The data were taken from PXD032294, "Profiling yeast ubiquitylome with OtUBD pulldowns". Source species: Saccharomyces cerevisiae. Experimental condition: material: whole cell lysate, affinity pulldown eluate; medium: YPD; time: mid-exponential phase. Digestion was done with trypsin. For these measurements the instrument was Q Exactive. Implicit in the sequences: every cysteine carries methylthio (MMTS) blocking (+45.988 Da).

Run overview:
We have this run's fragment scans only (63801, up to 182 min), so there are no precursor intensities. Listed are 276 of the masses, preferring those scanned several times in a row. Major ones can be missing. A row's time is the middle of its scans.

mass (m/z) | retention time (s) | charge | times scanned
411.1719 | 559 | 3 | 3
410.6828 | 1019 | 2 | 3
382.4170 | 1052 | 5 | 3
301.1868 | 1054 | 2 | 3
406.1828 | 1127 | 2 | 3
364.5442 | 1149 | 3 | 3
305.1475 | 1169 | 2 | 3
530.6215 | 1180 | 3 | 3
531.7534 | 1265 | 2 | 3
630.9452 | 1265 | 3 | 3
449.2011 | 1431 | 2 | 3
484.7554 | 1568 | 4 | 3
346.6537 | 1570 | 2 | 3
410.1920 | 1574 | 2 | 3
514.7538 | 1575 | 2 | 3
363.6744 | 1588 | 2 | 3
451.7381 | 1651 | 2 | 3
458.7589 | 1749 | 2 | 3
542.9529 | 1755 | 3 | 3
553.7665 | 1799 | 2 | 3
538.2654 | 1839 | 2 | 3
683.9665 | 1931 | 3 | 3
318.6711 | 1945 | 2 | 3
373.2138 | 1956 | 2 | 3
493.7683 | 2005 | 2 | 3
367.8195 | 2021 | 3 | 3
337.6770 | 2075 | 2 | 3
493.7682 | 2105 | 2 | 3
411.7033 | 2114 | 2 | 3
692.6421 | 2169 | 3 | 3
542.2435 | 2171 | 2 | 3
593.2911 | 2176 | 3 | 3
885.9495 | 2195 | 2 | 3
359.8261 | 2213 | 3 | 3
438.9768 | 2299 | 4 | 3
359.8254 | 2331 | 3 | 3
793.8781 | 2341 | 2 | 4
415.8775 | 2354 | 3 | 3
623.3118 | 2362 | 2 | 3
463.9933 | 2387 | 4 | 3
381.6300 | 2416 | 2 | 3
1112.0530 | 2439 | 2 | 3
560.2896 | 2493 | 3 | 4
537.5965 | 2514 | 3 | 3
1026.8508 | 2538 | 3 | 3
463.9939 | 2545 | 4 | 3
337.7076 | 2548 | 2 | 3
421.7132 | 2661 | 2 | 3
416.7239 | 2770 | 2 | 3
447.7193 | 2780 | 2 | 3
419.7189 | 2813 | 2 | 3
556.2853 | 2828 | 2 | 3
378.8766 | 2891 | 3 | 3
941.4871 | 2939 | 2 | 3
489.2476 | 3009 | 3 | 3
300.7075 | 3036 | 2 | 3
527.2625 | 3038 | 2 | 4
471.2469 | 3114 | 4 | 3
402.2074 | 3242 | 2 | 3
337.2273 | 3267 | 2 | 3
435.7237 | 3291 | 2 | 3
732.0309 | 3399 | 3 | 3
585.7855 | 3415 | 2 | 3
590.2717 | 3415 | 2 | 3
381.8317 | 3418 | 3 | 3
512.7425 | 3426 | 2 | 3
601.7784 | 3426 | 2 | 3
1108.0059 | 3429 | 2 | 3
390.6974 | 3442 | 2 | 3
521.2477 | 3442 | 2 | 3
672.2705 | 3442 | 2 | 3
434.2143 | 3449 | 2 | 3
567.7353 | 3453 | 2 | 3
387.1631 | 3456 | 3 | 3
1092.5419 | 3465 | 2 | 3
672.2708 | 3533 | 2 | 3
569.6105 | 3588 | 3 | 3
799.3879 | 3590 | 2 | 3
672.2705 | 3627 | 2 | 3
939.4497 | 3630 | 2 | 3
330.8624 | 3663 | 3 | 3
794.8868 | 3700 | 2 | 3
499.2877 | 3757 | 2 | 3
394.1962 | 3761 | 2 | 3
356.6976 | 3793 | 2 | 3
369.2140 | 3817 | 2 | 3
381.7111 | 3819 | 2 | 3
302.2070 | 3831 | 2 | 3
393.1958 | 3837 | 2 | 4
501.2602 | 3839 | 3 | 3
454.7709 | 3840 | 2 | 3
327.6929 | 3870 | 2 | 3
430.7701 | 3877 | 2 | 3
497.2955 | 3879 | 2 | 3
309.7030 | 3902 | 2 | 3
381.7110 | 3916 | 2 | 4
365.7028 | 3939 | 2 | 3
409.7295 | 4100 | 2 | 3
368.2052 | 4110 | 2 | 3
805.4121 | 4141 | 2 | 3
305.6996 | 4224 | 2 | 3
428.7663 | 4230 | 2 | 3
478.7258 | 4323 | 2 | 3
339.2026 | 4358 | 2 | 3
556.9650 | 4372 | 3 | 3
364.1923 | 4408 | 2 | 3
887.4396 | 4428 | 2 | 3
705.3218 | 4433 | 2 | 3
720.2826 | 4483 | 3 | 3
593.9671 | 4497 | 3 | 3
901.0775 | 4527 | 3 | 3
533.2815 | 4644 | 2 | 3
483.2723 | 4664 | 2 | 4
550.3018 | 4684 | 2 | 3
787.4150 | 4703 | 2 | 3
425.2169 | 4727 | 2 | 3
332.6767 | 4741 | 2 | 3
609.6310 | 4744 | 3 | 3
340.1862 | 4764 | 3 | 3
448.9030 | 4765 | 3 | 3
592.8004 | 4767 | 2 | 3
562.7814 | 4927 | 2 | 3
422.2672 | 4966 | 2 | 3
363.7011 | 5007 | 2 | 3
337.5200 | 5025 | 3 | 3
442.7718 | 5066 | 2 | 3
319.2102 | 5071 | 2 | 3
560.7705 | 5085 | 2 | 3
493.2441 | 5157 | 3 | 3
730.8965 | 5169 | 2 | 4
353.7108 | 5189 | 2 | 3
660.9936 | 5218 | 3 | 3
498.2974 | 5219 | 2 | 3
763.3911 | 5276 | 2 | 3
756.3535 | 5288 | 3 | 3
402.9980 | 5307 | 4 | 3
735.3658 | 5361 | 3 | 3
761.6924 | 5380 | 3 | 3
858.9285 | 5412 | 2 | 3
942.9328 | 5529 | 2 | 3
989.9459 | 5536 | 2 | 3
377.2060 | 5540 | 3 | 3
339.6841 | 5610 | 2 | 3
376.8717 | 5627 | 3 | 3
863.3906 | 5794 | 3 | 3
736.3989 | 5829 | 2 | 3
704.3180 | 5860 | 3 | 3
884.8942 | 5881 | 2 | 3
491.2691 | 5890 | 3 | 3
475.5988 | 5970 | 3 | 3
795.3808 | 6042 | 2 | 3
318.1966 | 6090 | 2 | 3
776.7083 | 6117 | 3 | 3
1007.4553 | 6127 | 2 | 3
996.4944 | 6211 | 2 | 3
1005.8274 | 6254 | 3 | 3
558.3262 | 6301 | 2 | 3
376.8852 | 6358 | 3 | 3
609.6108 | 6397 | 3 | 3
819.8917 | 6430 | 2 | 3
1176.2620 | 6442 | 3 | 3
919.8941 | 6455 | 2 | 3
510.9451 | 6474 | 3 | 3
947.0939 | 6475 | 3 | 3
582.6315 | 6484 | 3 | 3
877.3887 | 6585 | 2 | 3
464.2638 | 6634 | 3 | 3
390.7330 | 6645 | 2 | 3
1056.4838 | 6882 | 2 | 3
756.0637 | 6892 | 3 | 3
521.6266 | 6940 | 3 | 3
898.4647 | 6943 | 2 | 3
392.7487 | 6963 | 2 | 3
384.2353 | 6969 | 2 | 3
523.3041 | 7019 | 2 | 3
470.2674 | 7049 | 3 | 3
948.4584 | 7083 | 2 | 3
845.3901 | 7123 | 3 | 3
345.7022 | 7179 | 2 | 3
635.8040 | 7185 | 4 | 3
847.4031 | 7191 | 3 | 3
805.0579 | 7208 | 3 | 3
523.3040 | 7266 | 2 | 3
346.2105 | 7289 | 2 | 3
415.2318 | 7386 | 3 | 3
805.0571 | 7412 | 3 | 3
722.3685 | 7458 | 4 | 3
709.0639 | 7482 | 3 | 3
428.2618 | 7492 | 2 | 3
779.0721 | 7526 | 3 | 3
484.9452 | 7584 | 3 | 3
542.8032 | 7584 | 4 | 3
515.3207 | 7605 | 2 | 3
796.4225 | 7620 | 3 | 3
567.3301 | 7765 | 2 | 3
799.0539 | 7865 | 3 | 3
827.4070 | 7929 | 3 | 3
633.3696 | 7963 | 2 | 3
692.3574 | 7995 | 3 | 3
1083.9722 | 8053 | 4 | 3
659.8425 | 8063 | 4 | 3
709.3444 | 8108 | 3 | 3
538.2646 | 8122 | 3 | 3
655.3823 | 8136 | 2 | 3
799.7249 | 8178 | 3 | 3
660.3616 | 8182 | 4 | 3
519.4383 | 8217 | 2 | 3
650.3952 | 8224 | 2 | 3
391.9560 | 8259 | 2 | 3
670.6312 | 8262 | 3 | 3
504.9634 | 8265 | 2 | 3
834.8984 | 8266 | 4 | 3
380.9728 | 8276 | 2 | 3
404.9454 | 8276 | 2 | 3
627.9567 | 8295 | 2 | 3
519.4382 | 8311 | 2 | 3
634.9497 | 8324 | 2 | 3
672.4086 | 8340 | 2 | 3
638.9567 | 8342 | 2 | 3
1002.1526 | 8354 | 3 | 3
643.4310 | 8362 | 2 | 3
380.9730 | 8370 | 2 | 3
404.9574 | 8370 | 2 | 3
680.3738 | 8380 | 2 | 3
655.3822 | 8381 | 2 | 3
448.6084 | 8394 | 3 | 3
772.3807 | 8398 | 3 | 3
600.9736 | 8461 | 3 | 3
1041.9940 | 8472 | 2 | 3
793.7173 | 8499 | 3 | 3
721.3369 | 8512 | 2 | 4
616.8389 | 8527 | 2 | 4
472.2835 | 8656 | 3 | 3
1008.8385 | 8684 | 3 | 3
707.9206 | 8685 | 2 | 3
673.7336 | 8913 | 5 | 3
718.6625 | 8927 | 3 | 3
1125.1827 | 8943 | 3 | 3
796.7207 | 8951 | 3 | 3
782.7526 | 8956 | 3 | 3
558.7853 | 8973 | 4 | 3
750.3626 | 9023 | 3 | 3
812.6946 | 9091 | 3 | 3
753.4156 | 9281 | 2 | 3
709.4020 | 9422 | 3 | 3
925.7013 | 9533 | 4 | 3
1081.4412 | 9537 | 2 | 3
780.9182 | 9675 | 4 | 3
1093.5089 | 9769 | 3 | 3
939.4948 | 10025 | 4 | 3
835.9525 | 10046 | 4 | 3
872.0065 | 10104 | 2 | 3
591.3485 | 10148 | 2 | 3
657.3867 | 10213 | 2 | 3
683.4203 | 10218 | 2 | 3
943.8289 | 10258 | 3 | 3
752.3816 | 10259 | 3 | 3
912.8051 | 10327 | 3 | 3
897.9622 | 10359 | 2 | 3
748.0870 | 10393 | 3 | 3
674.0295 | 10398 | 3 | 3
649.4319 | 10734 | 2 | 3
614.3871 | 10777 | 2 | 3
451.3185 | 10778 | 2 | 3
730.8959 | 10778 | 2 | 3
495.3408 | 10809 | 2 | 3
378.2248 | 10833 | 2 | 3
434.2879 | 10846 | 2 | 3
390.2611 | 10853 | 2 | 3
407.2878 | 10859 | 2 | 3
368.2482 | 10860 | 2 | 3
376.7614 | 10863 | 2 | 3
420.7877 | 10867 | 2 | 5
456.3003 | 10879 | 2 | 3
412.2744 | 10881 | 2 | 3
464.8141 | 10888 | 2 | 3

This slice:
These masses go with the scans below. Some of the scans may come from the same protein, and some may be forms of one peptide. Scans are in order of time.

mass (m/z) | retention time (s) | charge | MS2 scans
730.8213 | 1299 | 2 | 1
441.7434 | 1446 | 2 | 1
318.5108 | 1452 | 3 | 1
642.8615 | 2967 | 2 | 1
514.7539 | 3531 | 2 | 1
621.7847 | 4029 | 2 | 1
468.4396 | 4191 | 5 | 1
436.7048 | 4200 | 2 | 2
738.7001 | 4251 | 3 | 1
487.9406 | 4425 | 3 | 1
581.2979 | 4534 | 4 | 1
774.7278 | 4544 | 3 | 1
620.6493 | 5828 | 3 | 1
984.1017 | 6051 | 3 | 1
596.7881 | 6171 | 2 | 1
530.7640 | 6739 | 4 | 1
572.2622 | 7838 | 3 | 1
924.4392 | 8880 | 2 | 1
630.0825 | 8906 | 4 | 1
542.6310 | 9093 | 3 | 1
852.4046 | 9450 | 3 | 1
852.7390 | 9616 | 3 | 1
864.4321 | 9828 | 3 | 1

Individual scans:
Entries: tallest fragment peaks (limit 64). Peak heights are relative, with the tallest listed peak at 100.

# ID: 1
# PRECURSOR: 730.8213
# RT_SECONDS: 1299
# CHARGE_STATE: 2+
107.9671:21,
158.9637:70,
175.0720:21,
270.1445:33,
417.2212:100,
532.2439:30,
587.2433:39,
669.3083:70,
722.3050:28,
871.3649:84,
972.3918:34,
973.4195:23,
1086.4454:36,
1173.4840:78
Annotation:
417.2212 y(4)
532.2439 y(5) +D
669.3083 y(6) +H
871.3649 y(8) +SD
1086.4454 y(10) +NT
1173.4840 y(11) +S
587.2433 y(11)^2
175.0720 b(2) +SS
270.1445 b(3)-H2O
722.3050 p-NH3^2
Best hit: SSISNTSDHDGANR (confidence 0.99)
Source protein: Uncharacterized protein YMR295C (YMR295C, Q03559)

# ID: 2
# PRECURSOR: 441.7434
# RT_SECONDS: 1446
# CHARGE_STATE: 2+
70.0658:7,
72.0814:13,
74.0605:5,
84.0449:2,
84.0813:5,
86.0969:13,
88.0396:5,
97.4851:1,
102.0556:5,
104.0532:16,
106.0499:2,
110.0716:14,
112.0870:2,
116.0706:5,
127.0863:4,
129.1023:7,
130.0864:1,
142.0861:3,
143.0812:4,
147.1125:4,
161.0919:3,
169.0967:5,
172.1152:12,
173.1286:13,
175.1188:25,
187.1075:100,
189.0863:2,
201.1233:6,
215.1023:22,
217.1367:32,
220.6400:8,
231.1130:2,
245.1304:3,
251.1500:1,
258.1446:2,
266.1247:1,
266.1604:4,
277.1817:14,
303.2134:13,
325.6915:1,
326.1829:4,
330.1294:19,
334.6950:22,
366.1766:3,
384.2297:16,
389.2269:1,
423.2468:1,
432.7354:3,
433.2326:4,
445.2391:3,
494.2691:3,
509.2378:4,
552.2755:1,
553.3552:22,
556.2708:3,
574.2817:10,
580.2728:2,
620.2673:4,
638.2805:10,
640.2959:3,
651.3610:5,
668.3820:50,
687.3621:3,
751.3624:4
Annotation:
175.1188 y(1) +R
303.2134 y(2) +K
553.3552 y(4) +LH
277.1817 y(4)^2
668.3820 y(5) +D
334.6950 y(5)^2
384.2297 y(6)^2 +V
215.1023 b(2) +DV
330.1294 b(3) +D
580.2728 b(5) +LH
423.2468 y(3)-NH3
651.3610 y(5)-NH3
325.6915 y(5)-H2O^2
326.1829 y(5)-NH3^2
88.0396 a(1)
187.1075 a(2)
552.2755 a(5)
432.7354 p-H2O^2
433.2326 p-NH3^2
251.1500 LH internal
266.1604 HK internal
366.1766 DLH internal
494.2691 DLHK internal
72.0814 immonium V
84.0813 immonium K-NH3
86.0969 immonium L/I
110.0716 immonium H
112.0870 immonium R-NH3
Best hit: DVDLHKR (confidence 0.95)
Source protein: Small ribosomal subunit protein uS13A (RPS18A, P0CX55)

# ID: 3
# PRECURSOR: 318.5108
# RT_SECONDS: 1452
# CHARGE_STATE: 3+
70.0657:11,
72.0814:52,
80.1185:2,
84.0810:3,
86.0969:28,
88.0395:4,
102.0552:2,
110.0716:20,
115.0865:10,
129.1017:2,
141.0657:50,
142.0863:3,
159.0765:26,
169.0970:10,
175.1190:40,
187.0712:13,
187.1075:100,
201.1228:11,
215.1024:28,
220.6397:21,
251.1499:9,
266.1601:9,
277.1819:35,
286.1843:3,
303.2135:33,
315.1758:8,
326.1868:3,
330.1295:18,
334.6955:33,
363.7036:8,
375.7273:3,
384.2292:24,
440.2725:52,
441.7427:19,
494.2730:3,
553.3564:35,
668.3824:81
Compared with scan 2, this peptide measures about 71.04 Da heavier. Shared peaks include scan 2's y(1), y(2), y(4), y(4)^2, y(5), y(5)^2 and y(6)^2.
Annotation:
175.1190 y(1) +R
303.2135 y(2) +K
440.2725 y(3) +H
220.6397 y(3)^2
553.3564 y(4) +L
277.1819 y(4)^2
668.3824 y(5) +D
334.6955 y(5)^2
384.2292 y(6)^2 +V
441.7427 y(7)^2 +D
187.0712 b(2) +AD
286.1843 y(2)-NH3
159.0765 a(2)
187.1075 DV-CO internal
215.1024 DV internal
251.1499 LH internal
266.1601 HK internal
330.1295 DVD internal
494.2730 DLHK internal
72.0814 immonium V
84.0810 immonium K-NH3
86.0969 immonium L/I
88.0395 immonium D
110.0716 immonium H
Best hit: ADVDLHKR (confidence 0.99)
Source protein: Small ribosomal subunit protein uS13A (RPS18A, P0CX55)

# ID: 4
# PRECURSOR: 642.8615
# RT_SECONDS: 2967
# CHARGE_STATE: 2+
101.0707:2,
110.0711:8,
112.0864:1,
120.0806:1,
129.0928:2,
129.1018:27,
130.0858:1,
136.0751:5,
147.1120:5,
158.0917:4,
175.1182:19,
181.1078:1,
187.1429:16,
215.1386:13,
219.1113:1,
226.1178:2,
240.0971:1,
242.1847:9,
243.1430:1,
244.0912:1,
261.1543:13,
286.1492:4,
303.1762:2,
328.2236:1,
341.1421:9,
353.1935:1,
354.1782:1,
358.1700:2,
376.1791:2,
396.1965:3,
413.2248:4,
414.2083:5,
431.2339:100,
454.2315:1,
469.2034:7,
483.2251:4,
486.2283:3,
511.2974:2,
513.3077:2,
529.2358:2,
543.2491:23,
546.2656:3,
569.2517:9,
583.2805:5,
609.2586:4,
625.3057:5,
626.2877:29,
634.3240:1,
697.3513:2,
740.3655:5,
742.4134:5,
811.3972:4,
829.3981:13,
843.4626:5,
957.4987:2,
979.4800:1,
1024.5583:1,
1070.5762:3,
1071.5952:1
Annotation:
147.1120 y(1) +K
261.1543 y(2) +N
376.1791 y(3) +N[Deamidated]
829.3981 y(8)
957.4987 y(9) +K
1070.5762 y(10) +L
215.1386 b(2) +TI
328.2236 b(3) +L
1024.5583 b(10)
129.1018 y(1)-H2O
130.0858 y(1)-NH3
243.1430 y(2)-H2O
358.1700 y(7)-NH3^2
811.3972 y(8)-H2O
187.1429 a(2)
Best hit: TILKPGVEAN[Deamidated]NK (confidence 0.98)
Source protein: Transketolase 1 (TKL1, P23254)

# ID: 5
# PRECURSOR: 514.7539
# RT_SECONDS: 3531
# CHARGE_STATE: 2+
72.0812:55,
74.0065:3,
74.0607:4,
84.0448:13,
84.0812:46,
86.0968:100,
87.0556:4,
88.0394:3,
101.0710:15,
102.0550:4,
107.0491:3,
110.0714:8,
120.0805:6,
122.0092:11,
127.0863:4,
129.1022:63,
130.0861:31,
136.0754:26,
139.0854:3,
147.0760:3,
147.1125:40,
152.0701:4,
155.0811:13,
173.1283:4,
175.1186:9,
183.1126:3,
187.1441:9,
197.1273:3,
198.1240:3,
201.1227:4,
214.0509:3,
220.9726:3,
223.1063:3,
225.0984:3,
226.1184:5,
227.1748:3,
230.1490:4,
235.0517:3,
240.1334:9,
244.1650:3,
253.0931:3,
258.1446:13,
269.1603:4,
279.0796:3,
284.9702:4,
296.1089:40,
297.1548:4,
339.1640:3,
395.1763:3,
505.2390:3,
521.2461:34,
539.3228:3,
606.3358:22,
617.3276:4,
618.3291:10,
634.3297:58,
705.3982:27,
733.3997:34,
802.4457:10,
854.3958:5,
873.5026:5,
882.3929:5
Annotation:
147.1125 y(1) +K
296.1089 y(2) +C
395.1763 y(3) +V
521.2461 b(4)
634.3297 b(5) +L
733.3997 b(6) +V
882.3929 b(7) +C
129.1022 y(1)-H2O
130.0861 y(1)-NH3
279.0796 y(2)-NH3
854.3958 y(7)-H2O
606.3358 a(5)
705.3982 a(6)
72.0812 immonium V
84.0812 immonium K-NH3
86.0968 immonium L/I
87.0556 immonium N
136.0754 immonium Y
Best hit: RYSNLVCK (confidence 0.95)
Source protein: Small ribosomal subunit protein uS13A (RPS18A, P0CX55)

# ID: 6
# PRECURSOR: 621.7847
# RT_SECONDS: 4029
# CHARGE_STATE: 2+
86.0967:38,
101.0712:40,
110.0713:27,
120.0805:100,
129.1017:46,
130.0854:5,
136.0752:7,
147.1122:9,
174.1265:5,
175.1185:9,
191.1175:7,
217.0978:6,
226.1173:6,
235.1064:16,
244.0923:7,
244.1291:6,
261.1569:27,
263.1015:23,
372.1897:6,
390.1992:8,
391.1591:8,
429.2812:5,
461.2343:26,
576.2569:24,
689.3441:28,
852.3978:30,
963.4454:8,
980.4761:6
Annotation:
147.1122 y(1) +K
261.1569 y(2) +N
390.1992 y(3) +E
461.2343 y(4) +A
576.2569 y(5) +D
689.3441 y(6) +L
852.3978 y(7) +Y
980.4761 y(8) +Q
263.1015 b(2) +FD
391.1591 b(3) +Q
129.1017 y(1)-H2O
130.0854 y(1)-NH3
244.1291 y(2)-NH3
372.1897 y(3)-H2O
963.4454 y(8)-NH3
235.1064 a(2)
244.0923 DQ internal
86.0967 immonium L/I
101.0712 immonium Q
120.0805 immonium F
136.0752 immonium Y
Best hit: FDQYLDAENK (confidence 0.99)
Source protein: Cell division control protein 3 (CDC3, P32457)

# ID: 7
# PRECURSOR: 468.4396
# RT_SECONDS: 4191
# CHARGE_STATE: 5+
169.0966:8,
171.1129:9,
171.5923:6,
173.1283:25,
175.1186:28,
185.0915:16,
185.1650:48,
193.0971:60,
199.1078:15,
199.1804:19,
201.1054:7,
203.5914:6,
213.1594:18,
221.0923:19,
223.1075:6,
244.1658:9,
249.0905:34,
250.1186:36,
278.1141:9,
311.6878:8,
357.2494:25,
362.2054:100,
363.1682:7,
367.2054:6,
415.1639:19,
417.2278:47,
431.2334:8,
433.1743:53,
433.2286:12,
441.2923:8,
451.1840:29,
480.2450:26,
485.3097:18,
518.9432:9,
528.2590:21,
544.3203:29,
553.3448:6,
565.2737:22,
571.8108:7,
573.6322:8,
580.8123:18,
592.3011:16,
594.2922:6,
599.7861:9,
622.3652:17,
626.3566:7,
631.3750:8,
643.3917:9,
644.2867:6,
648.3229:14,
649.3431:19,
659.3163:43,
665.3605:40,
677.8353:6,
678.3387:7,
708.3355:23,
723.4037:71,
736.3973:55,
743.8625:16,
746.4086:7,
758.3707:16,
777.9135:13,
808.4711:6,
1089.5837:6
Annotation:
357.2494 y(3) +PLK
485.3097 y(5) +GA
622.3652 y(6) +H
311.6878 y(6)^2
808.4711 y(8) +SV
1089.5837 y(11) +GSH
580.8123 y(12)^2 +A
649.3431 y(13)^2 +H
433.2286 y(13)^3
777.9135 y(16)^2 +GSL
518.9432 y(16)^3
592.3011 y(18)^3 +GY
249.0905 b(2) +M[Oxidation]T
451.1840 b(4) +TT
571.8108 y(12)-H2O^2
185.0915 b(2)-CH4SO
433.1743 b(4)-H2O
221.0923 a(2)
278.1141 GYG internal
Best hit: M[Oxidation]TTTIGYGSLHAGSHSVHGAPLK (confidence 0.99)
Source protein: Transketolase 1 (TKL1, P23254)

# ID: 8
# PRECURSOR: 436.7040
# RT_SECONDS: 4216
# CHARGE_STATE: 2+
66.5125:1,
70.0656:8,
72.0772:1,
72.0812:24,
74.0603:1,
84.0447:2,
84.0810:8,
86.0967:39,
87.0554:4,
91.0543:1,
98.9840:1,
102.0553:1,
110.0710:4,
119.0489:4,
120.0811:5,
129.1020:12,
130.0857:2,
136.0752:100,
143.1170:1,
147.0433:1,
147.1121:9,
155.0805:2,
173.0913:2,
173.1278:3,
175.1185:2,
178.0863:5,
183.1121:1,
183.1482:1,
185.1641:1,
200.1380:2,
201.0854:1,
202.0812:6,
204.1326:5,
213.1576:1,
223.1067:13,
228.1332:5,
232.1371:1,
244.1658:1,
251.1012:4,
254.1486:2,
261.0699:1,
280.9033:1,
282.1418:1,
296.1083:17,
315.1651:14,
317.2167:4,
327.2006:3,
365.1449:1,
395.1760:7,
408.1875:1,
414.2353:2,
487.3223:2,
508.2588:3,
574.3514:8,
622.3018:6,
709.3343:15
Compared with scan 5, this peptide measures about 156.10 Da lighter. The peaks in common include that scan's y(1), y(2) and y(3). Shifted by that mass: that scan's b(4) to 365.1449 (b(3) here).
Annotation:
147.1121 y(1) +K
296.1083 y(2) +C
395.1760 y(3) +V
508.2588 y(4) +L
622.3018 y(5) +N
709.3343 y(6) +S
251.1012 b(2) +YS
365.1449 b(3) +N
129.1020 y(1)-H2O
130.0857 y(1)-NH3
223.1067 a(2)
185.1641 LV-CO internal
200.1380 NL-CO internal
202.0812 SN internal
213.1576 LV internal
228.1332 NL internal
315.1651 SNL internal
327.2006 NLV internal
414.2353 SNLV internal
72.0812 immonium V
84.0810 immonium K-NH3
86.0967 immonium L/I
87.0554 immonium N
136.0752 immonium Y
Best hit: YSNLVCK (confidence 0.99)
Source protein: Small ribosomal subunit protein uS13A (RPS18A, P0CX55)

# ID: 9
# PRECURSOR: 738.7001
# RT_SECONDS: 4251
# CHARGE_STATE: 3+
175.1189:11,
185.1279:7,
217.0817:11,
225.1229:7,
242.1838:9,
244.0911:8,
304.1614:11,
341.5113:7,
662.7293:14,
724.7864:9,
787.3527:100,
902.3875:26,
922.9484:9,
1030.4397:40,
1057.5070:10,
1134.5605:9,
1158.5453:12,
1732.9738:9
Annotation:
175.1189 y(1) +R
304.1614 y(2) +E
787.3527 y(6)
902.3875 y(7) +D
1030.4397 y(8) +Q
1158.5453 y(9) +K
225.1229 b(2)-H2O
242.1838 LK internal
244.0911 QD internal
Best hit: [Acetyl]-SLKEEQVSIKQDPEQEER (confidence 0.90)
Source protein: Cell division control protein 3 (CDC3, P32457)

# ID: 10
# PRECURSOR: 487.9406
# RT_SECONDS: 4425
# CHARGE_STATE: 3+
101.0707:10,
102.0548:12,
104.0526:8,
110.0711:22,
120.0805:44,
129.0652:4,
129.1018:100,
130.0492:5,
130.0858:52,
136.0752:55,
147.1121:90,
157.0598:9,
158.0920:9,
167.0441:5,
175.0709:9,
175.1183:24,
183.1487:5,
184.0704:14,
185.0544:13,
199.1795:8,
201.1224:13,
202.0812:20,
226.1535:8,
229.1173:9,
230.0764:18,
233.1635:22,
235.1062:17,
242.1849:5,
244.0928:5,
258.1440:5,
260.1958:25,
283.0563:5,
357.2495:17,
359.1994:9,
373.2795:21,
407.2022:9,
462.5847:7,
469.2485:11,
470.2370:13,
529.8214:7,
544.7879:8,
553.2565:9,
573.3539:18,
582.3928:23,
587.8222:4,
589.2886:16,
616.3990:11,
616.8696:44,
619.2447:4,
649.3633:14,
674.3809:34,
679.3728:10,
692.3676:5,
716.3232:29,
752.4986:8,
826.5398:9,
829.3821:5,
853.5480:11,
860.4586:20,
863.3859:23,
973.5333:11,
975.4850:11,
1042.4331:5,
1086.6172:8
Annotation:
147.1121 y(1) +K
260.1958 y(2) +I
373.2795 y(3) +I
616.3990 y(5) +KD
826.5398 y(7) +PI
573.3539 y(9)^2 +YR
616.8696 y(10)^2 +S
674.3809 y(11)^2 +D
230.0764 b(2) +ND
129.1018 y(1)-H2O
130.0858 y(1)-NH3
242.1849 y(2)-H2O
619.2447 b(5)-NH3
829.3821 b(7)-NH3
202.0812 a(2)
407.2022 SYR internal
136.0752 immonium Y
Best hit: NDSYRPIKDIIK (confidence 0.99)
Source protein: Protein HGH1 (HGH1, P48362)

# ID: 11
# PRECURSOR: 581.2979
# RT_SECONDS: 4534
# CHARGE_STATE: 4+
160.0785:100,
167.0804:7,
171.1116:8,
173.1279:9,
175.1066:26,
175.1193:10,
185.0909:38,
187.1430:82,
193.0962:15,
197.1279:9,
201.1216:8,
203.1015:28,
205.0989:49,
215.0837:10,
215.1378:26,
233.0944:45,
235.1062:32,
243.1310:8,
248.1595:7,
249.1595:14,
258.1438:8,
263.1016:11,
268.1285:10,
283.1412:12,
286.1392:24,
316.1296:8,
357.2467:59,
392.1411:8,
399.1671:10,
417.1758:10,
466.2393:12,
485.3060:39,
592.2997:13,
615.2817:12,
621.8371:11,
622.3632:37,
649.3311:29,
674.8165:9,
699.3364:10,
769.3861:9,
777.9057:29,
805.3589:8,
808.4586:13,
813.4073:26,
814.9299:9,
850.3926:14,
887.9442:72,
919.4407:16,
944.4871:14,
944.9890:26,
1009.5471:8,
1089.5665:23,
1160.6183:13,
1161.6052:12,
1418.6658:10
Against scan 7, this peptide measures about 16.00 Da lighter. Shared peaks include scan 7's y(3), y(5), y(6), y(8), y(11), y(13)^2, y(16)^2 and y(18)^3. Shifted by that mass: that scan's b(2) to 233.0944.
Annotation:
357.2467 y(3) +PLK
485.3060 y(5) +GA
622.3632 y(6) +H
808.4586 y(8) +SV
1089.5665 y(11) +GSH
1160.6183 y(12) +A
649.3311 y(13)^2 +H
777.9057 y(16)^2 +GSL
887.9442 y(18)^2 +GY
592.2997 y(18)^3
944.4871 y(19)^2 +I
233.0944 b(2) +MT
919.4407 b(18)^2
769.3861 y(16)-NH3^2
215.0837 b(2)-H2O
316.1296 b(3)-H2O
417.1758 b(4)-H2O
205.0989 a(2)
171.1116 IG internal
173.1279 SL-CO internal
175.1066 TT-CO internal
185.0909 TT-H2O internal
187.1430 TI-CO internal
197.1279 TI-H2O internal
201.1216 SL internal
203.1015 TT internal
215.1378 TI internal
258.1438 GSL internal
944.9890 y(19)^2 isotope
Best hit: MTTTIGYGSLHAGSHSVHGAPLK (confidence 0.99)
Source protein: Transketolase 1 (TKL1, P23254)

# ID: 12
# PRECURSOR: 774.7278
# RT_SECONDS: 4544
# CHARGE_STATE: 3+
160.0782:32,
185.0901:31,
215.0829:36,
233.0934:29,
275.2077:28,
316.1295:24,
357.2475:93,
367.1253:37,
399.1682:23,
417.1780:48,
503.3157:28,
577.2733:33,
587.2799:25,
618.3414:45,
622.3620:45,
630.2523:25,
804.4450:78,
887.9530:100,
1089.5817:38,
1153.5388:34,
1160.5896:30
Same neutral mass as scan 11, in a different charge state and at about the same time. Shared peaks include scan 11's b(2), y(3), y(6), y(11) and y(18)^2.
Annotation:
357.2475 y(3) +PLK
622.3620 y(6) +HGA
1089.5817 y(11)
887.9530 y(18)^2
233.0934 b(2) +MT
215.0829 b(2)-H2O
316.1295 b(3)-H2O
417.1780 b(4)-H2O
587.2799 b(6)-H2O
Best hit: MTTTIGYGSLHAGSHSVHGAPLK (confidence 0.60); other (confidence 0.40)
Source protein: Transketolase 1 (TKL1, P23254), if the peptide is right

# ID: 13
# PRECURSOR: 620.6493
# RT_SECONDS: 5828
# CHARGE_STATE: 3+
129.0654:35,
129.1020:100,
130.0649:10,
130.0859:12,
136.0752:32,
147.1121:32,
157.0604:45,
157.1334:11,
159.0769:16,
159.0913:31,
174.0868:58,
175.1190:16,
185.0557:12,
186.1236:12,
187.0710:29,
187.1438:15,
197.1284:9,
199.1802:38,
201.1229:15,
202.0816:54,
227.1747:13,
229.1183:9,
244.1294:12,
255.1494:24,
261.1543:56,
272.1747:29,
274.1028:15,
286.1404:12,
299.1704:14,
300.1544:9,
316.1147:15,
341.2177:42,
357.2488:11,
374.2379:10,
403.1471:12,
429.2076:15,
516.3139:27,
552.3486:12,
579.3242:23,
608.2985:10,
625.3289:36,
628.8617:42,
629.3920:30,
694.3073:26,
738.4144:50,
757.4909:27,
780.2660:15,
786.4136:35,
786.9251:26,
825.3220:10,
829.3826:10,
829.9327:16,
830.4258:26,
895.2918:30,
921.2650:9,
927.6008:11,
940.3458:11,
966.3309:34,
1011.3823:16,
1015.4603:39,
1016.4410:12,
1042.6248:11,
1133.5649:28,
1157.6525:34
Annotation:
147.1121 y(1) +K
261.1543 y(2) +N
374.2379 y(3) +L
516.3139 y(5) +AA
629.3920 y(6) +L
757.4909 y(7) +K
927.6008 y(9) +GL
1042.6248 y(10) +D
1157.6525 y(11) +D
579.3242 y(11)^2
628.8617 y(12)^2 +V
786.4136 y(15)^2 +GEE
829.9327 y(16)^2 +S
202.0816 b(2) +NS
129.1020 y(1)-H2O
130.0859 y(1)-NH3
244.1294 y(2)-NH3
185.0557 b(2)-NH3
174.0868 a(2)
274.1028 SGE internal
286.1404 DGL internal
299.1704 ALN internal
316.1147 GEE internal
403.1471 SGEE internal
Best hit: NSSGEEVDDGLKLAALNK (confidence 0.99)
Source protein: Protein HGH1 (HGH1, P48362)

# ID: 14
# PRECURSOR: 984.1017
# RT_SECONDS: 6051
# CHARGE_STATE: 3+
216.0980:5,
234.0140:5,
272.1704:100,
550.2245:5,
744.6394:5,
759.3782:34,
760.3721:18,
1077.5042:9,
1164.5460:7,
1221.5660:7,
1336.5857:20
Annotation:
272.1704 y(2) +PR
759.3782 y(6)
1077.5042 y(10)
1164.5460 y(11) +S
1221.5660 y(12) +G
1336.5857 y(13) +N[Deamidated]
216.0980 b(2) +NT
Best hit: NTPVNGQGNANM[Oxidation]NANVN[Deamidated]GSGGGFPFQDPR selected as M+2 (confidence 0.85); other (confidence 0.15)
Source protein: Protein transport protein YIF1 (YIF1, P53845)

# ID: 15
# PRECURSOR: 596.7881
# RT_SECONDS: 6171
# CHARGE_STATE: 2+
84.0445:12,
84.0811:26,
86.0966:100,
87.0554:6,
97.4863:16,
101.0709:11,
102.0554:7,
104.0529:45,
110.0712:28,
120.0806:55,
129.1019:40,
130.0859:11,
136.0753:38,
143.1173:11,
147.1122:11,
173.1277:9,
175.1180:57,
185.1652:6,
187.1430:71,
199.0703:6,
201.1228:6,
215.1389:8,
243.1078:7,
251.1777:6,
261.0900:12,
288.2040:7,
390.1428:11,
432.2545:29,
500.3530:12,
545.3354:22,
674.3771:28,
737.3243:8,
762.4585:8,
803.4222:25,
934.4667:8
Annotation:
175.1180 y(1) +R
432.2545 y(3) +KE
545.3354 y(4) +L
674.3771 y(5) +E
803.4222 y(6) +E
934.4667 y(7) +M
390.1428 b(3) +[Gln->pyro-Glu]-QFM
84.0445 a(1)
261.0900 ME internal
84.0811 immonium K-NH3
86.0966 immonium L/I
101.0709 immonium Q
102.0554 immonium E
104.0529 immonium M
120.0806 immonium F
Best hit: [Gln->pyro-Glu]-QFMEELKER (confidence 0.99)
Source protein: Cell division control protein 3 (CDC3, P32457)

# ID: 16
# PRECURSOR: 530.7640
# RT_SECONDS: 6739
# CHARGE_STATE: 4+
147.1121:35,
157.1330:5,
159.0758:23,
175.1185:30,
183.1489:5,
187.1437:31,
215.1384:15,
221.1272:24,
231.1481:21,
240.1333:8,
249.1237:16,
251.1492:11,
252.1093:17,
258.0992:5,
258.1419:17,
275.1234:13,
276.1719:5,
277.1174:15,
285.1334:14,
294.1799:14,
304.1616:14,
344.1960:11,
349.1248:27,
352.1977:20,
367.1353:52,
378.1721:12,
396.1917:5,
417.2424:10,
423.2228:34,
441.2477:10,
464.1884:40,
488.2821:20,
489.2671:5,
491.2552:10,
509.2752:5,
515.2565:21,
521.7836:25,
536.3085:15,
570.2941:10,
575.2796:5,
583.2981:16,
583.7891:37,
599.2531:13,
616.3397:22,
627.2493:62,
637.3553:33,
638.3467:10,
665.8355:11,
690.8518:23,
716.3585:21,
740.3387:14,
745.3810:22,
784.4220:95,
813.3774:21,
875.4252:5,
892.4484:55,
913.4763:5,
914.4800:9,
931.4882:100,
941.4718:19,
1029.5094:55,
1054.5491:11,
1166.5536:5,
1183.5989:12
Annotation:
175.1185 y(1) +R
304.1616 y(2) +E
417.2424 y(3) +I
488.2821 y(4) +A
616.3397 y(5) +Q
745.3810 y(6) +E
892.4484 y(7) +F
1029.5094 y(8) +H
515.2565 y(8)^2
1166.5536 y(9) +H
583.7891 y(9)^2
690.8518 y(11)^2 +TI
252.1093 b(2) +HN
367.1353 b(3) +D
464.1884 b(4) +P
627.2493 b(5) +Y
740.3387 b(6) +I
875.4252 y(7)-NH3
575.2796 y(9)-NH3^2
349.1248 b(3)-H2O
599.2531 a(5)
352.1977 TIH internal
Best hit: HNDPYITIHHFEQAIER (confidence 0.99)
Source protein: Mitochondrial inner membrane m-AAA protease component YTA10 (AFG3, P39925)

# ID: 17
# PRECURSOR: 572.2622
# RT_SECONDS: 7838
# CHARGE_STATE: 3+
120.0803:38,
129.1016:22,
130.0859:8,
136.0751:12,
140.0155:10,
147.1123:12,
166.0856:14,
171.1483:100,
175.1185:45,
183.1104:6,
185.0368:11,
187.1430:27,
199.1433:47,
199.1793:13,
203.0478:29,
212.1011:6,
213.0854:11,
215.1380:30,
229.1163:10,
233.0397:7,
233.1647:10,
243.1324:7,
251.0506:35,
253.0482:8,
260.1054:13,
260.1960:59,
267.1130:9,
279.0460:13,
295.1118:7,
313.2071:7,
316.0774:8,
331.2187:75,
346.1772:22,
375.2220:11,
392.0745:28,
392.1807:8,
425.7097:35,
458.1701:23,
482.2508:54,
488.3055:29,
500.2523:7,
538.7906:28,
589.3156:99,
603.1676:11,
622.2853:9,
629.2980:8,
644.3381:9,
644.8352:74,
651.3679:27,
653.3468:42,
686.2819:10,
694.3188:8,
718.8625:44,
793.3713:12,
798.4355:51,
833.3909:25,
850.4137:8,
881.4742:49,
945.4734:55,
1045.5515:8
Annotation:
175.1185 y(1) +R
331.2187 y(2) +R
850.4137 y(7)
425.7097 y(7)^2
482.2508 y(8)^2 +L
538.7906 y(9)^2 +L
589.3156 y(10)^2 +T
653.3468 y(11)^2 +Q
718.8625 y(12)^2 +M
793.3713 y(13)^2 +C
279.0460 b(2) +EC
313.2071 y(2)-H2O
500.2523 y(4)-NH3
629.2980 y(5)-NH3
833.3909 y(7)-NH3
644.3381 y(11)-H2O^2
644.8352 y(11)-NH3^2
392.0745 b(3)-H2O
251.0506 a(2)
187.1430 TL-CO internal
215.1380 TL internal
260.1054 MQ internal
120.0803 immonium F
Best hit: ECMQTLLGFEADRR (confidence 0.99)
Source protein: V-type proton ATPase subunit d (VMA6, P32366)

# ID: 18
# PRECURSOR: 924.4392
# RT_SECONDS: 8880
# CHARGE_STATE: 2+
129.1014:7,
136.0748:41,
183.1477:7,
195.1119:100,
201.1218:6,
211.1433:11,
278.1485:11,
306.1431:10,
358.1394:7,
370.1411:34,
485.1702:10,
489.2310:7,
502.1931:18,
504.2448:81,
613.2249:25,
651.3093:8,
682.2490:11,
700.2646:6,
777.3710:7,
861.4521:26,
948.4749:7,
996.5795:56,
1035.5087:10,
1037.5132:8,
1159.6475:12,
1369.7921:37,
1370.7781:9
Annotation: no ion series assigned
Best hit: none found

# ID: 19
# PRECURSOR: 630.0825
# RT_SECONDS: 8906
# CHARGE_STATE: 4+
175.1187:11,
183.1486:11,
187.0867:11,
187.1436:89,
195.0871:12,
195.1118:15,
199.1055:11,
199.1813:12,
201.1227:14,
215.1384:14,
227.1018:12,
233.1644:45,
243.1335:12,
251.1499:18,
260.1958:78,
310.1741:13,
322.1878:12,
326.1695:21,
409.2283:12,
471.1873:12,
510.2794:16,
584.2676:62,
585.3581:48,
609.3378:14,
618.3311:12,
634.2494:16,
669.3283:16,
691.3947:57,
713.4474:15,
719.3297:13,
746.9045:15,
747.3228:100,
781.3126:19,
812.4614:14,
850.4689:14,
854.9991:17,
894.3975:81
Annotation:
260.1958 y(2) +LK
585.3581 y(5) +PLD
713.4474 y(6) +K
691.3947 y(12)^2
812.4614 y(14)^2 +IE
251.1499 b(2) +IH
322.1878 b(3) +A
471.1873 b(4) +C
584.2676 b(5) +L
747.3228 b(6) +Y
894.3975 b(7) +F
746.9045 y(13)-H2O^2
195.0871 GH internal
199.1055 PT internal
215.1384 IE-CO internal
227.1018 EP internal
243.1335 IE internal
326.1695 PLD internal
Best hit: IHACLYFIEPTGHYLKPLDLK (confidence 0.99)
Source protein: Cell division control protein 3 (CDC3, P32457)

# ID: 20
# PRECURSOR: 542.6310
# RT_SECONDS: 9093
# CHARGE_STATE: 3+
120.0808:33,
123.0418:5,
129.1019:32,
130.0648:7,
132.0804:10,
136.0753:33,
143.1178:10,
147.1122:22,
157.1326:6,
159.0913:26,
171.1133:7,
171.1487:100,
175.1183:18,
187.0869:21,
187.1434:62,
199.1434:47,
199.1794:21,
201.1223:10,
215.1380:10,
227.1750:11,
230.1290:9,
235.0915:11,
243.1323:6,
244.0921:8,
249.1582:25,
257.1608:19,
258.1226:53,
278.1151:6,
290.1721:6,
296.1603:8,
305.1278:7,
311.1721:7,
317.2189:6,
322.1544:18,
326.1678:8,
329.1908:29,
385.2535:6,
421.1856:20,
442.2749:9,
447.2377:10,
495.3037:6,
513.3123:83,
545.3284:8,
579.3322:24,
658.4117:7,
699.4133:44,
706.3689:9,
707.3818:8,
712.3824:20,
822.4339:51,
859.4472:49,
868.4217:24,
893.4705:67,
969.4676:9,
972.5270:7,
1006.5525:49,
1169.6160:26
Annotation:
175.1183 y(1) +R
329.1908 y(3) +GP
442.2749 y(4) +I
579.3322 y(5) +H
290.1721 y(5)^2
822.4339 y(7) +GW
893.4705 y(8) +A
447.2377 y(8)^2
1006.5525 y(9) +L
1169.6160 y(10) +Y
199.1434 b(2) +VV
171.1487 a(2)
421.1856 AWY internal
136.0753 immonium Y
159.0913 immonium W
Best hit: VVAWYLAGWHIGPR selected as M+1 (confidence 0.99)
Source protein: Oxysterol-binding protein homolog 7 (OSH7, P38755)

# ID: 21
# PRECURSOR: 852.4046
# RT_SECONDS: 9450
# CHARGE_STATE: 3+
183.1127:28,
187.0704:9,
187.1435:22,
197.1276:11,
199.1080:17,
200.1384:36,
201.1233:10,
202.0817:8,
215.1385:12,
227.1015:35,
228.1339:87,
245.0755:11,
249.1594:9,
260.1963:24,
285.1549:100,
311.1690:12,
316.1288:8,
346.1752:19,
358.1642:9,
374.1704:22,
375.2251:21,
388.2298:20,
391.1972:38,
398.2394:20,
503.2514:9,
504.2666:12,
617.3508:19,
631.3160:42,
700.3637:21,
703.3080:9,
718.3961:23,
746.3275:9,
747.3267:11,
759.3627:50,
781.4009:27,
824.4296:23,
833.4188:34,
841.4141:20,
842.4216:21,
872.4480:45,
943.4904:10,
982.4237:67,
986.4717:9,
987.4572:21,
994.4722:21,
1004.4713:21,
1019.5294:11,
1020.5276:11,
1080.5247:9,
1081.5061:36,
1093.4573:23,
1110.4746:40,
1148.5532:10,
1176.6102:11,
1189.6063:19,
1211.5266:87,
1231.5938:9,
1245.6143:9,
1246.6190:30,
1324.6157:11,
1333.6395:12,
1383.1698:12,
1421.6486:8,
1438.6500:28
Annotation:
260.1963 y(2) +LK
375.2251 y(3) +D
504.2666 y(4) +E
617.3508 y(5) +L
718.3961 y(6) +T
833.4188 y(7) +D
982.4237 y(8) +C
1110.4746 y(9) +Q
1211.5266 y(10) +T
1324.6157 y(11) +L
1438.6500 y(12) +N
285.1549 b(3) +NGL
398.2394 b(4) +L
841.4141 b(8)
1004.4713 b(9) +Y
1231.5938 b(11) +IN
1093.4573 y(9)-NH3
1421.6486 y(12)-NH3
986.4717 b(9)-H2O
987.4572 b(9)-NH3
183.1127 LS-H2O internal
187.1435 LT-CO internal
197.1276 LT-H2O internal
200.1384 IN-CO internal
201.1233 LS internal
202.0817 SN internal
215.1385 LT internal
228.1339 IN internal
245.0755 ED internal
391.1972 YIN internal
842.4216 b(8) isotope
Best hit: NGLLSNNQYINLTQCDTLEDLK (confidence 0.99)
Source protein: V-type proton ATPase subunit d (VMA6, P32366)

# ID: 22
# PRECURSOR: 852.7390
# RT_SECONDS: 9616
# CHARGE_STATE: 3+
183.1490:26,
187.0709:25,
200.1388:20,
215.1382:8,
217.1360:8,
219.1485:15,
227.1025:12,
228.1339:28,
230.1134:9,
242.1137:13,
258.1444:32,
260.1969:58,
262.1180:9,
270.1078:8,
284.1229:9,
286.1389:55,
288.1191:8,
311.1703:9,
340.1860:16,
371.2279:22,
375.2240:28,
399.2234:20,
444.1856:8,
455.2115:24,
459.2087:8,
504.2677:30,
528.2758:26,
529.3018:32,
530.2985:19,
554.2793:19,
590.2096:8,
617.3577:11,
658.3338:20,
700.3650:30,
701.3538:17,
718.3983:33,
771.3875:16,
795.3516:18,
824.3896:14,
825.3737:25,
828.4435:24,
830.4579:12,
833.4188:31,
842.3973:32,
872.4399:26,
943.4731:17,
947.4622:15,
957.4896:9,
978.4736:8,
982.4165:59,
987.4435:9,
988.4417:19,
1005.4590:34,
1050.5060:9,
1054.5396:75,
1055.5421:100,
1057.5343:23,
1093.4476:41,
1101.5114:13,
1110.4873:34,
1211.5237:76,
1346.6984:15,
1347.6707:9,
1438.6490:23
Compared with scan 21, the neutral mass is about 1.00 Da heavier. Recurring here: that scan's y(4), y(5), y(6), y(7), y(8), y(9), y(10) and y(12). Moved by the same mass: scan 21's b(9) to 1005.4590.
Annotation:
260.1969 y(2) +LK
375.2240 y(3) +D
504.2677 y(4) +E
617.3577 y(5) +L
718.3983 y(6) +T
833.4188 y(7) +D
982.4165 y(8) +C
1110.4873 y(9) +Q
1211.5237 y(10) +T
1438.6490 y(12) +NL
286.1389 b(3) +N[Deamidated]GL
399.2234 b(4) +L
842.3973 b(8)
1005.4590 b(9) +Y
1093.4476 y(9)-NH3
824.3896 b(8)-H2O
825.3737 b(8)-NH3
987.4435 b(9)-H2O
988.4417 b(9)-NH3
1101.5114 b(10)-NH3
258.1444 a(3)
371.2279 a(4)
200.1388 IN-CO internal
215.1382 LT internal
228.1339 IN internal
230.1134 TQ internal
444.1856 SNNQ internal
459.2087 DTLE internal
Best hit: N[Deamidated]GLLSNNQYINLTQCDTLEDLK (confidence 0.95)
Source protein: V-type proton ATPase subunit d (VMA6, P32366)

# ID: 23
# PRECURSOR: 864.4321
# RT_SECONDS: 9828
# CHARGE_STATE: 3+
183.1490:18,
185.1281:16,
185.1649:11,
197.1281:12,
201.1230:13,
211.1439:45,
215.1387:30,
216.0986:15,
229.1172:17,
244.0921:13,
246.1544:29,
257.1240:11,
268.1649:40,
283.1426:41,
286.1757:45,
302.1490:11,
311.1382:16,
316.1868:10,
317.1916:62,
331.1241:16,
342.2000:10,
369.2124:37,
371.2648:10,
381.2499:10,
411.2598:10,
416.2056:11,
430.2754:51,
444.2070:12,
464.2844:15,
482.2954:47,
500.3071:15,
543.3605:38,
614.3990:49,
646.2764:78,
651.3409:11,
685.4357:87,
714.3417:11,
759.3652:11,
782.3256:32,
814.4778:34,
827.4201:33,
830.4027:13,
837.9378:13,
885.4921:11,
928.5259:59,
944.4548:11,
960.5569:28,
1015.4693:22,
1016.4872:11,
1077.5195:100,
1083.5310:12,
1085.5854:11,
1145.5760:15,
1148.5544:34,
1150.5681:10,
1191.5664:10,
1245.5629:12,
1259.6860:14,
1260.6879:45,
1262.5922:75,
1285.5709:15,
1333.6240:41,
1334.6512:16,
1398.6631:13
Annotation:
246.1544 y(2) +AR
317.1916 y(3) +A
430.2754 y(4) +I
543.3605 y(5) +L
614.3990 y(6) +A
685.4357 y(7) +A
814.4778 y(8) +E
928.5259 y(9) +N
1077.5195 y(10) +C
1148.5544 y(11) +A
1262.5922 y(12) +N
1333.6240 y(13) +A
185.1281 b(2) +LA
286.1757 b(3) +T
500.3071 b(5) +LT
1145.5760 b(12)
1245.5629 y(12)-NH3
268.1649 b(3)-H2O
381.2499 b(4)-H2O
482.2954 b(5)-H2O
197.1281 TL-H2O internal
201.1230 DI-CO internal
215.1387 TL internal
216.0986 NE-CO internal
229.1172 DI internal
244.0921 NE internal
257.1240 ANA internal
302.1490 PGF internal
316.1868 TLT internal
369.2124 LTPG internal
Best hit: LATLTPGFTGADIANACNEAALIAAR (confidence 0.90)
Source protein: Mitochondrial inner membrane m-AAA protease component YTA10 (AFG3, P39925)

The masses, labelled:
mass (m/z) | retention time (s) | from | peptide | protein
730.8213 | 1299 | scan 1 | SSISNTSDHDGANR | YMR295C
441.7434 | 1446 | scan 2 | DVDLHKR | RPS18A
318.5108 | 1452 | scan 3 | ADVDLHKR | RPS18A
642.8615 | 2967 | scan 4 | TILKPGVEAN[Deamidated]NK | TKL1
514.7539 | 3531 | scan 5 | RYSNLVCK | RPS18A
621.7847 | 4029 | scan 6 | FDQYLDAENK | CDC3
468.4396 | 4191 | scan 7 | M[Oxidation]TTTIGYGSLHAGSHSVHGAPLK | TKL1
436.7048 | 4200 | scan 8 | YSNLVCK | RPS18A
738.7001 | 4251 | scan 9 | [Acetyl]-SLKEEQVSIKQDPEQEER | CDC3
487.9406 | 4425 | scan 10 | NDSYRPIKDIIK | HGH1
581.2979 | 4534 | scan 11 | MTTTIGYGSLHAGSHSVHGAPLK | TKL1
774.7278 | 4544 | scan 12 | MTTTIGYGSLHAGSHSVHGAPLK (uncertain) | TKL1, if the peptide is right
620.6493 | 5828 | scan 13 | NSSGEEVDDGLKLAALNK | HGH1
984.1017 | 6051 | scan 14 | NTPVNGQGNANM[Oxidation]NANVN[Deamidated]GSGGGFPFQDPR selected as M+2 | YIF1
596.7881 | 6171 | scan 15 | [Gln->pyro-Glu]-QFMEELKER | CDC3
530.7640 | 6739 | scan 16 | HNDPYITIHHFEQAIER | AFG3
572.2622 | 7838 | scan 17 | ECMQTLLGFEADRR | VMA6
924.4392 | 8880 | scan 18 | unassigned | -
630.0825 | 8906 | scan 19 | IHACLYFIEPTGHYLKPLDLK | CDC3
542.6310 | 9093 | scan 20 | VVAWYLAGWHIGPR selected as M+1 | OSH7
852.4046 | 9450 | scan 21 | NGLLSNNQYINLTQCDTLEDLK | VMA6
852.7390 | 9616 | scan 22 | N[Deamidated]GLLSNNQYINLTQCDTLEDLK | VMA6
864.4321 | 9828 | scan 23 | LATLTPGFTGADIANACNEAALIAAR | AFG3

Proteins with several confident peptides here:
- Scans 2, 3, 5 and 8: 4 peptides of Small ribosomal subunit protein uS13A (RPS18A, P0CX55). These scans cover residues 41-48 and 50-57 of its 146 residues.
- Scans 4, 7 and 11: 2 peptides of Transketolase 1 (TKL1, P23254). These scans cover residues 246-268 and 300-311 of its 680 residues. Scan 12 may belong here too.
- Scans 6, 9, 15 and 19: 4 peptides of Cell division control protein 3 (CDC3, P32457). These scans cover residues 2-19, 230-239, 250-270 and 387-395 of its 520 residues.
- Scans 10 and 13: 2 peptides of Protein HGH1 (HGH1, P48362). These scans cover residues 41-52 and 133-150 of its 394 residues.
- Scans 16 and 23: 2 peptides of Mitochondrial inner membrane m-AAA protease component YTA10 (AFG3, P39925). These scans cover residues 493-535 of its 761 residues.
- Scans 17, 21 and 22: 2 peptides of V-type proton ATPase subunit d (VMA6, P32366). These scans cover residues 22-43 and 206-219 of its 345 residues.